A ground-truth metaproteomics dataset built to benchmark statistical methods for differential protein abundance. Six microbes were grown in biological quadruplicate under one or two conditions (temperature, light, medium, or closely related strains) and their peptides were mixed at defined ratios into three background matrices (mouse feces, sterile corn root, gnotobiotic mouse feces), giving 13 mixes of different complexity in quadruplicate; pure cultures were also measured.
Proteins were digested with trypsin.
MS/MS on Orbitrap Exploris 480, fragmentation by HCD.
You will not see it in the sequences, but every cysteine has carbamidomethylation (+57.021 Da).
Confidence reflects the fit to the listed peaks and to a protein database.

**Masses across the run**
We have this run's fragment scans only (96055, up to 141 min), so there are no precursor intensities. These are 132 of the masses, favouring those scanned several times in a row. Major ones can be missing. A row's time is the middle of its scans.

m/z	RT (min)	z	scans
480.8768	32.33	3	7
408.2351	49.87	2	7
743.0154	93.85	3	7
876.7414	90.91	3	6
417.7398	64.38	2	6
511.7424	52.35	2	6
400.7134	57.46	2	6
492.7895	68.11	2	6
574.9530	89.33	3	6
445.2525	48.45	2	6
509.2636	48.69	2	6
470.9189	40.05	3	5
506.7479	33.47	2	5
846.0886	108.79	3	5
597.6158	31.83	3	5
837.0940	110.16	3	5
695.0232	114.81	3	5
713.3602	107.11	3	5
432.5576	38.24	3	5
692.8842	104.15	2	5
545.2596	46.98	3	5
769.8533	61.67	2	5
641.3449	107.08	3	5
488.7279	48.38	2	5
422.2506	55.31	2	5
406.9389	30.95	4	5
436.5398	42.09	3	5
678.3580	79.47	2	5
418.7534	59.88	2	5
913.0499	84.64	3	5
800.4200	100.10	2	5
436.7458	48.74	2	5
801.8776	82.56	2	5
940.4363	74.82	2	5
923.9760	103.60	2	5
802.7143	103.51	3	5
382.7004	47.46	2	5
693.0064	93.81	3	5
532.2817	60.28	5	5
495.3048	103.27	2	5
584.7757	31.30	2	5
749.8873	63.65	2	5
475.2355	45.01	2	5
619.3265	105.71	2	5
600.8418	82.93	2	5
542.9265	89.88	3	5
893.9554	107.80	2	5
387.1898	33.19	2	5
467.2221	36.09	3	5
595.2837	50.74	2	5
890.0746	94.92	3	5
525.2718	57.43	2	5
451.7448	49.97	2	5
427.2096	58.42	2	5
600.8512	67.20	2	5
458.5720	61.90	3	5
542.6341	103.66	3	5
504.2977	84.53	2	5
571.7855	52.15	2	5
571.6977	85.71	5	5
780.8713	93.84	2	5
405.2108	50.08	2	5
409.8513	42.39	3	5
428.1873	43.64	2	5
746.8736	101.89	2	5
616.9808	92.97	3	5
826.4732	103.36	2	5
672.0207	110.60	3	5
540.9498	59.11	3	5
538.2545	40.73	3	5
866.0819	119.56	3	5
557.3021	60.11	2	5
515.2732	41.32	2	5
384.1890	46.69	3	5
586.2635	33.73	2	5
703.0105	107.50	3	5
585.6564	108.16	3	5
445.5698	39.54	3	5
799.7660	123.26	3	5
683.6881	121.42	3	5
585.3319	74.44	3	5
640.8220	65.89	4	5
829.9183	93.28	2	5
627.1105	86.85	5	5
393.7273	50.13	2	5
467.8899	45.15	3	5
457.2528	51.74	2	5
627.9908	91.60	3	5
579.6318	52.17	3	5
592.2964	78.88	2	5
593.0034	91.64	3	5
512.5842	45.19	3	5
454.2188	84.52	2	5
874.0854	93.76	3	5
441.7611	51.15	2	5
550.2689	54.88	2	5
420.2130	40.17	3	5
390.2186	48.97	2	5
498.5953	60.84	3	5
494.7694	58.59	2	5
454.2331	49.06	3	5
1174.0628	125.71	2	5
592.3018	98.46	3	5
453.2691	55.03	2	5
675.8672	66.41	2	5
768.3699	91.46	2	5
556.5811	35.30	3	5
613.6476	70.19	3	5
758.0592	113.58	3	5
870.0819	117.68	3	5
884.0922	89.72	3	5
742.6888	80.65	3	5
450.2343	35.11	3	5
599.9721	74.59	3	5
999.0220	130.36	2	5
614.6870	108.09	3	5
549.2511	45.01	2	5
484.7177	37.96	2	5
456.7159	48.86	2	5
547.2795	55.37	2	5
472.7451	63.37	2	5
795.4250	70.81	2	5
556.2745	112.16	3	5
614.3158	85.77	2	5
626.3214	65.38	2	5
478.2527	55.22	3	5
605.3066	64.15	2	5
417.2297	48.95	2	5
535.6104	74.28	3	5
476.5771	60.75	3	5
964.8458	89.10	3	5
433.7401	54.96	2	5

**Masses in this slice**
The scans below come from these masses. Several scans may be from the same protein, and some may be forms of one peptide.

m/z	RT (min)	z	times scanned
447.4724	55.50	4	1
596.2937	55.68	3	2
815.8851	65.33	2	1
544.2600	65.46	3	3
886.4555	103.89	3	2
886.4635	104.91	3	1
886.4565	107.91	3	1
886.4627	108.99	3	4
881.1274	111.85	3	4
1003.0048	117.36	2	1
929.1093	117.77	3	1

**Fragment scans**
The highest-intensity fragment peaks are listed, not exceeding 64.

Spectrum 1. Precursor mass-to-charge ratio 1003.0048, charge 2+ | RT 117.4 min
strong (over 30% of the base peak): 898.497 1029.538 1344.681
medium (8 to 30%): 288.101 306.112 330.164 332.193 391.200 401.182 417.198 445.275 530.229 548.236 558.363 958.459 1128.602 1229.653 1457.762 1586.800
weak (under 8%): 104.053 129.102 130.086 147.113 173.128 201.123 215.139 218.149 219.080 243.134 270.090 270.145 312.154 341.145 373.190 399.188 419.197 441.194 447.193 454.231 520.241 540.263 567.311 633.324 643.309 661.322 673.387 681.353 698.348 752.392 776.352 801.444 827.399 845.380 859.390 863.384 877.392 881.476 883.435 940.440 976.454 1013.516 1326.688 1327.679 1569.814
Peak labels:
104.053	M immonium
129.102	y1-H2O
130.086	y1-NH3
147.113	y1
201.123	y2-NH3
215.139	internal IE-CO
218.149	y2
219.080	b2
243.134	internal IE
288.101	b3-H2O
306.112	b3
312.154	internal SIE-H2O
330.164	internal SIE
332.193	y3
341.145	internal PQD
391.200	a4
401.182	b4-H2O
417.198	internal SSIE
419.197	b4
445.275	y4
447.193	internal DTVM
454.231	internal PQDL
520.241	a5
530.229	b5-H2O
548.236	b5
558.363	y5
567.311	internal PQDLI
633.324	a6
643.309	b6-H2O
661.322	b6
673.387	y6
681.353	internal PQDLIN
776.352	b7
801.444	y7
859.390	b8-H2O
877.392	b8
881.476	y8-NH3
898.497	y8
958.459	b9-H2O
976.454	b9
1029.538	y9
1128.602	y10
1229.653	y11
1344.681	y12
1457.762	y13
1586.800	y14
Sequence: MSSIEIDTVMPQDLINAK
Posterior probability: 99%
Protein: DNA-directed RNA polymerase subunit beta (rpoB, Q1MIE9, Rhizobium johnstonii)

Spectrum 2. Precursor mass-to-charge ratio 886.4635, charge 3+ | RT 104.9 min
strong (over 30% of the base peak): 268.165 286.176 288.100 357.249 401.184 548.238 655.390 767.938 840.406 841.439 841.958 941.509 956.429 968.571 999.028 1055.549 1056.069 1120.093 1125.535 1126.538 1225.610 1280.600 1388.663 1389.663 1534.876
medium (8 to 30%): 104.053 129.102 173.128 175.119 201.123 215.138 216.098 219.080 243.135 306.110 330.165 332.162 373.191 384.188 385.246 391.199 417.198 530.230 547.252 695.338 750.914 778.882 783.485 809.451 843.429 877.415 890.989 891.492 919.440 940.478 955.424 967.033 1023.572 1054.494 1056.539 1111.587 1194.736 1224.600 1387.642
Compared with scan 1, the neutral mass is about 652.37 Da heavier. Recurring here: that scan's b2, b3 and b5.
Peak labels:
104.053	M immonium
175.119	y1
219.080	b2
288.100	b3-H2O
306.110	b3
330.165	internal SIE
401.184	b4-H2O
417.198	internal SSIE
530.230	b5-H2O
548.238	b5
655.390	y7
767.938	y15²⁺
783.485	y8
890.989	y17²⁺
891.492	y17²⁺ M+1
941.509	y18²⁺
967.033	y19-CH4SO²⁺
968.571	y10
999.028	y19²⁺
1111.587	y21-NH3²⁺
1120.093	y21²⁺
1194.736	y12
1534.876	y15
Sequence: MSSIEIDTVM(+15.99)PQDLINAKPAAAAVR
Posterior probability: 99%
Protein: DNA-directed RNA polymerase subunit beta (rpoB, Q1MIE9, Rhizobium johnstonii)

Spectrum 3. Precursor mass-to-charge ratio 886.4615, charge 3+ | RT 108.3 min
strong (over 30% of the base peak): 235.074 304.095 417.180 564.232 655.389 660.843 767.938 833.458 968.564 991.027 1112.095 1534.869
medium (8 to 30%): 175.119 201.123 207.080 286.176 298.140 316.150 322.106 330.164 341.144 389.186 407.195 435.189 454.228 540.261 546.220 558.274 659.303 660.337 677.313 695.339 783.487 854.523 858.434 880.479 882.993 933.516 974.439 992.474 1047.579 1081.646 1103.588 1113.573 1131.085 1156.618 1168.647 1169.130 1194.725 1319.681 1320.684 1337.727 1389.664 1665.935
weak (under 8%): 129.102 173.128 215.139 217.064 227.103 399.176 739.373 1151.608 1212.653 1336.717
Same precursor as scan 2, but 3 min later. A modification may sit on another residue here, which would move the fragments between the two sites. The peaks in common include scan 2's y1, y7, y8, y10, y12, y15 and y15²⁺.
Peak labels:
173.128	internal SI-CO
175.119	y1
201.123	internal SI
207.080	a2
217.064	b2-H2O
235.074	b2
298.140	internal DTV-H2O
304.095	b3-H2O
316.150	internal DTV
322.106	b3
330.164	internal SIE
341.144	internal PQD
407.195	a4
417.180	b4-H2O
435.189	b4
454.228	internal PQDL
546.220	b5-H2O
564.232	b5
655.389	y7
659.303	b6-H2O
677.313	b6
767.938	y15²⁺
783.487	y8
833.458	y16²⁺
854.523	y9
882.993	y17²⁺
933.516	y18²⁺
968.564	y10
974.439	b9-H2O
991.027	y19²⁺
1047.579	y20²⁺
1081.646	y11
1103.588	y21-NH3²⁺
1112.095	y21²⁺
1168.647	y22²⁺
1194.725	y12
1534.869	y15
Sequence: M(+15.99)SSIEIDTVMPQDLINAKPAAAAVR
Posterior probability: 99%
Protein: DNA-directed RNA polymerase subunit beta (rpoB, Q1MIE9, Rhizobium johnstonii)

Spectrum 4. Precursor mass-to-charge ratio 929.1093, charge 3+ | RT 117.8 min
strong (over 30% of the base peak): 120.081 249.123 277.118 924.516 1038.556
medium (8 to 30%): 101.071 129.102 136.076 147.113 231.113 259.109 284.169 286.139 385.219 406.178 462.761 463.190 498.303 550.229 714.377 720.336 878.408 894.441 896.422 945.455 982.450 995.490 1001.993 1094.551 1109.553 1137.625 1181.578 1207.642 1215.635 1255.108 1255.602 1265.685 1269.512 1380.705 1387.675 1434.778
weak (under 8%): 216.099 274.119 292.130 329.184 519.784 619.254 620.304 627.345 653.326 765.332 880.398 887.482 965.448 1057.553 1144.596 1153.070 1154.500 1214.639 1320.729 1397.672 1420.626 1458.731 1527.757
Peak labels:
101.071	Q immonium
120.081	F immonium
129.102	y1-H2O
147.113	y1
216.099	internal SQ
249.123	a2
259.109	b2-H2O
274.119	internal FGS-H2O
277.118	b2
284.169	y2
292.130	internal FGS
329.184	internal SQL
385.219	y3
406.178	b3-H2O
462.761	y8²⁺
498.303	y4
519.784	y9²⁺
550.229	b5-H2O
627.345	y5
714.377	y6
878.408	b8-H2O
896.422	b8
924.516	y8
945.455	y16²⁺
1001.993	y17²⁺
1038.556	y9
1109.553	y19²⁺
1137.625	y10
1153.070	y20²⁺
1181.578	y21²⁺
1255.108	y22²⁺
1255.602	y22²⁺ M+1
1265.685	y11
1380.705	y12
1527.757	y13
Sequence: EFFGSSQLSQFM(+15.99)DQVNPLSEITHK
Posterior probability: 99%
Protein: DNA-directed RNA polymerase subunit beta (rpoB, Q1MIE9, Rhizobium johnstonii)

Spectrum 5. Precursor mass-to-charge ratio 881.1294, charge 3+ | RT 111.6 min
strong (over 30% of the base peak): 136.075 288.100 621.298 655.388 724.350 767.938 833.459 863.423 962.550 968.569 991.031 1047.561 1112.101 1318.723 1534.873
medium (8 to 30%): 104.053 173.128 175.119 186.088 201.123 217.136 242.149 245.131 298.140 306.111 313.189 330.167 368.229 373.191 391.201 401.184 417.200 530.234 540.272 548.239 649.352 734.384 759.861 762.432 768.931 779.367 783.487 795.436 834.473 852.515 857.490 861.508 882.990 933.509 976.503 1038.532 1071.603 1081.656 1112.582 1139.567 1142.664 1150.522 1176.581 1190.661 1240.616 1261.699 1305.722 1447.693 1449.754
Against scan 3, this peptide measures about 16.00 Da lighter. Recurring here: that scan's y15, y15²⁺, y16²⁺, y17²⁺, y18²⁺, y19²⁺, y20²⁺ and y21²⁺. Moved by the same mass: scan 3's b3 to 306.111, b5 to 548.239.
Peak labels:
104.053	M immonium
173.128	internal SI-CO
175.119	y1
186.088	internal NA
201.123	internal SI
242.149	internal AAV
288.100	b3-H2O
306.111	b3
313.189	internal AAAV
330.167	internal SIE
368.229	internal AKPA
401.184	b4-H2O
417.200	internal SSIE
530.234	b5-H2O
548.239	b5
655.388	y7
767.938	y15²⁺
783.487	y8
833.459	y16²⁺
882.990	y17²⁺
933.509	y18²⁺
968.569	y10
991.031	y19²⁺
1047.561	y20²⁺
1081.656	y11
1112.101	y21²⁺
1534.873	y15
Sequence: MSSIEIDTVMPQDLINAKPAAAAVR
Posterior probability: 99%
Protein: DNA-directed RNA polymerase subunit beta (rpoB, Q1MIE9, Rhizobium johnstonii)

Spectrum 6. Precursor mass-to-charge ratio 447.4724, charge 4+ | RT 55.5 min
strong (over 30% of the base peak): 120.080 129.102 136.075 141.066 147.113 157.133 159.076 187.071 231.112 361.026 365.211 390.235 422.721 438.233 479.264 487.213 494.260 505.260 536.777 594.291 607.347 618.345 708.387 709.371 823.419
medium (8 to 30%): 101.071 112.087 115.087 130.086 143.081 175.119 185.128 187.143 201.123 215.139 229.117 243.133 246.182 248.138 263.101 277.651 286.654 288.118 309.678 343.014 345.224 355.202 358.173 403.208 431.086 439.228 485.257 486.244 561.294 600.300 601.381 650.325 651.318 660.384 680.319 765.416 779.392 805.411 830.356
Peak labels:
112.087	R-NH3 immonium
175.119	y1
243.133	y4-NH3²⁺
358.173	b4
365.211	y6²⁺
422.721	y7²⁺
479.264	y8²⁺
485.257	y4-NH3
487.213	b5
536.777	y9²⁺
594.291	y10²⁺
600.300	b6
830.356	b8
Sequence: DGKGEIDDIDNLGNRR
Posterior probability: 99%
Protein: DNA-directed RNA polymerase subunit beta (rpoB, Q1MIE9, Rhizobium johnstonii)
Likely interfering peptide: ADTIEFAK/2 at m/z 447.73, with y1 147.113, b2 187.071, b3 288.118, y4 494.260, y5 607.347, y6 708.387, y7 823.419

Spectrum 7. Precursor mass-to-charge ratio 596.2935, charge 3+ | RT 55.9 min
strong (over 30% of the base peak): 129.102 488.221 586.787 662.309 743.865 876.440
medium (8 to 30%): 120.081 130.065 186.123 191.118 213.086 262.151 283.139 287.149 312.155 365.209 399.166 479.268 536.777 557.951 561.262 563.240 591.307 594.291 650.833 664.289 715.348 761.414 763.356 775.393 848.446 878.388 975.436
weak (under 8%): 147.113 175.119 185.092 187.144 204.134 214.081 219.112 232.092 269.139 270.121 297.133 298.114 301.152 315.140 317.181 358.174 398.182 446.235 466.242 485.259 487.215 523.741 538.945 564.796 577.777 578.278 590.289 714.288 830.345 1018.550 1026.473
The same neutral mass as scan 6, at another charge and at about the same time. Recurring here: scan 6's b4, b5, b8, y1, y6²⁺, y8²⁺, y9²⁺ and y10²⁺.
Peak labels:
175.119	y1
283.139	b3-H2O
301.152	b3
358.174	b4
365.209	y6²⁺
479.268	y8²⁺
485.259	y4-NH3
487.215	b5
536.777	y9²⁺
538.945	y14³⁺
557.951	y15³⁺
590.289	precursor-H2O³⁺
594.291	y10²⁺
650.833	y11²⁺
715.348	y12²⁺
743.865	y13²⁺
830.345	b8
Sequence: DGKGEIDDIDNLGNRR
Posterior probability: 99%
Protein: DNA-directed RNA polymerase subunit beta (rpoB, Q1MIE9, Rhizobium johnstonii)
Likely interfering peptide: FAPDVTADDSR/2 at m/z 597.27, with b2 219.112, y2 262.151, y5 563.240, y6 664.289, y7 763.356, y8 878.388, y9 975.436

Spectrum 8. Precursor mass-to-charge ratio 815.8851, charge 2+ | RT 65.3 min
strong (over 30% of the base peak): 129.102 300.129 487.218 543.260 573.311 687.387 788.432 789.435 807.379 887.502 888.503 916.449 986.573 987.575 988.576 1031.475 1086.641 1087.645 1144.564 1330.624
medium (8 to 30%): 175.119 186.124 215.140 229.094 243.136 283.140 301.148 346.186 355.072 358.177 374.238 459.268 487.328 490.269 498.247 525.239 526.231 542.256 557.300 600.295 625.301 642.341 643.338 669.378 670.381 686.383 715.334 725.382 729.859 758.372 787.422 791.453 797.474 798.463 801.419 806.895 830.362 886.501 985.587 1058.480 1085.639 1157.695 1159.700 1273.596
Against scan 7, this peptide measures about 156.10 Da lighter. Recurring here: scan 7's b3, b4, b5, b8 and y1.
Peak labels:
175.119	y1
283.140	b3-H2O
301.148	b3
346.186	y3
358.177	b4
459.268	y4
487.218	b5
573.311	y5
600.295	b6
715.334	b7
729.859	y13²⁺
758.372	y14²⁺
801.419	y7
806.895	precursor-H2O²⁺
807.379	precursor-NH3²⁺
830.362	b8
916.449	y8
1031.475	y9
1058.480	b10
1144.564	y10
1273.596	y11
1330.624	y12
Sequence: DGKGEIDDIDNLGNR
Posterior probability: 99%
Protein: DNA-directed RNA polymerase subunit beta (rpoB, Q1MIE9, Rhizobium johnstonii)

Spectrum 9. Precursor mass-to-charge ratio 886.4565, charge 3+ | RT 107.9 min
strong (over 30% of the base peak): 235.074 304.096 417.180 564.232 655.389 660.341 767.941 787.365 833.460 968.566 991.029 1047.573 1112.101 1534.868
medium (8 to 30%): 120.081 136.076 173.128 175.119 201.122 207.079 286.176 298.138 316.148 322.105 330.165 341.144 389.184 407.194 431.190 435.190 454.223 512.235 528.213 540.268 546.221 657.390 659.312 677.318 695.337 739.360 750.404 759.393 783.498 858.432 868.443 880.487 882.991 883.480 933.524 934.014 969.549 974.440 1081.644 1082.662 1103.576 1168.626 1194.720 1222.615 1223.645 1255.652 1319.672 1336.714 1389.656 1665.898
Same precursor as scan 3 and at about the same time. The peaks in common include scan 3's y15²⁺, y16²⁺, y17²⁺, y18²⁺, y19²⁺, y20²⁺, y21²⁺ and y22²⁺.
Peak labels:
173.128	internal SI-CO
175.119	y1
201.122	internal SI
207.079	a2
235.074	b2
298.138	internal DTV-H2O
304.096	b3-H2O
316.148	internal DTV
322.105	b3
330.165	internal SIE
341.144	internal PQD
407.194	a4
417.180	b4-H2O
435.190	b4
546.221	b5-H2O
564.232	b5
655.389	y7
659.312	b6-H2O
677.318	b6
767.941	y15²⁺
833.460	y16²⁺
882.991	y17²⁺
933.524	y18²⁺
968.566	y10
974.440	b9-H2O
991.029	y19²⁺
1047.573	y20²⁺
1081.644	y11
1103.576	y21-NH3²⁺
1112.101	y21²⁺
1168.626	y22²⁺
1194.720	y12
1255.652	y24²⁺
1534.868	y15
1665.898	y16
Sequence: M(+15.99)SSIEIDTVMPQDLINAKPAAAAVR
Posterior probability: 99%
Protein: DNA-directed RNA polymerase subunit beta (rpoB, Q1MIE9, Rhizobium johnstonii)

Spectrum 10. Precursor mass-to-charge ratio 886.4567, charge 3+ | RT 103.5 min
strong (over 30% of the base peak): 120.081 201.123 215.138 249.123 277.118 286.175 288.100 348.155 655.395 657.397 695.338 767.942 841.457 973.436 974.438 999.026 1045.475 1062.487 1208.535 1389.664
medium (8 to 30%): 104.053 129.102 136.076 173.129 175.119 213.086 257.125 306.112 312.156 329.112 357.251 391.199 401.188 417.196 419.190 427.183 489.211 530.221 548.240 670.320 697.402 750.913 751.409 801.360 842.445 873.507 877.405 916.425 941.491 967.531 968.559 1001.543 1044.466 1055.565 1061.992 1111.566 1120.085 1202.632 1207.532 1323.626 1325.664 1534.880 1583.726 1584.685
The same precursor as scan 9, but 4 min earlier. A modification may sit on another residue here, which would move the fragments between the two sites. The peaks in common include scan 9's y1, y7, y10, y15 and y15²⁺.
Peak labels:
104.053	M immonium
175.119	y1
288.100	b3-H2O
306.112	b3
391.199	a4
401.188	b4-H2O
417.196	internal SSIE
419.190	b4
530.221	b5-H2O
548.240	b5
655.395	y7
767.942	y15²⁺
841.457	y16²⁺
877.405	b8
968.559	y10
999.026	y19²⁺
1055.565	y20²⁺
1111.566	y21-NH3²⁺
1120.085	y21²⁺
1534.880	y15
Sequence: MSSIEIDTVM(+15.99)PQDLINAKPAAAAVR
Posterior probability: 90%
Protein: DNA-directed RNA polymerase subunit beta (rpoB, Q1MIE9, Rhizobium johnstonii)

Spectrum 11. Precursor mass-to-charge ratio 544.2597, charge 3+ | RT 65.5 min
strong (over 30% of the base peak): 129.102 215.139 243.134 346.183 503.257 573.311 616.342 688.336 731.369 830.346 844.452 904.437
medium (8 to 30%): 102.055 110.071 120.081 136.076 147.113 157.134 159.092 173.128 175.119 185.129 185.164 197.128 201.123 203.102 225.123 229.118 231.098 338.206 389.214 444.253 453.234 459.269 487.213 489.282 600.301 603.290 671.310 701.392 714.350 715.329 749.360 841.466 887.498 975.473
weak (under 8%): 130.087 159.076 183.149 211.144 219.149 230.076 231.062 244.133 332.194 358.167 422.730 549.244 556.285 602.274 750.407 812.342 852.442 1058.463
The same neutral mass as scan 8, at another charge and at about the same time. The peaks in common include scan 8's b6, b7, b8, b10, y1, y3, y4 and y5.
Peak labels:
102.055	E immonium
175.119	y1
346.183	y3
358.167	b4
459.269	y4
487.213	b5
556.285	y5-NH3
573.311	y5
600.301	b6
671.310	y6-NH3
688.336	y6
715.329	b7
749.360	y14-H2O²⁺
812.342	b8-H2O
830.346	b8
1058.463	b10
Sequence: DGKGEIDDIDNLGNR
Posterior probability: 99%
Protein: DNA-directed RNA polymerase subunit beta (rpoB, Q1MIE9, Rhizobium johnstonii)
Likely interfering peptide: EIIDLGNGQK/2 at m/z 543.79, with y1 147.113, b2 243.134, y3 332.194, y5 503.257, y6 616.342, y7 731.369, y8 844.452

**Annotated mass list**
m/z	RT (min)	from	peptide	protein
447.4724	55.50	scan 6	DGKGEIDDIDNLGNRR	rpoB
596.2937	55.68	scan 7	DGKGEIDDIDNLGNRR	rpoB
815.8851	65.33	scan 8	DGKGEIDDIDNLGNR	rpoB
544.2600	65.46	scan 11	DGKGEIDDIDNLGNR	rpoB
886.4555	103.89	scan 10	MSSIEIDTVM(+15.99)PQDLINAKPAAAAVR	rpoB
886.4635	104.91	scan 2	MSSIEIDTVM(+15.99)PQDLINAKPAAAAVR	rpoB
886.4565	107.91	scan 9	M(+15.99)SSIEIDTVMPQDLINAKPAAAAVR	rpoB
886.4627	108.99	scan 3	M(+15.99)SSIEIDTVMPQDLINAKPAAAAVR	rpoB
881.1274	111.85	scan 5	MSSIEIDTVMPQDLINAKPAAAAVR	rpoB
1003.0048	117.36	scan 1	MSSIEIDTVMPQDLINAK	rpoB
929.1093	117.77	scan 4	EFFGSSQLSQFM(+15.99)DQVNPLSEITHK	rpoB

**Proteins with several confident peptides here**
- Scans 1, 2, 3, 4, 5, 6, 7, 8, 9, 10 and 11: 5 peptides of DNA-directed RNA polymerase subunit beta (rpoB, Q1MIE9, Rhizobium johnstonii). These scans cover residues 447-462 and 489-537 of its 1379 residues.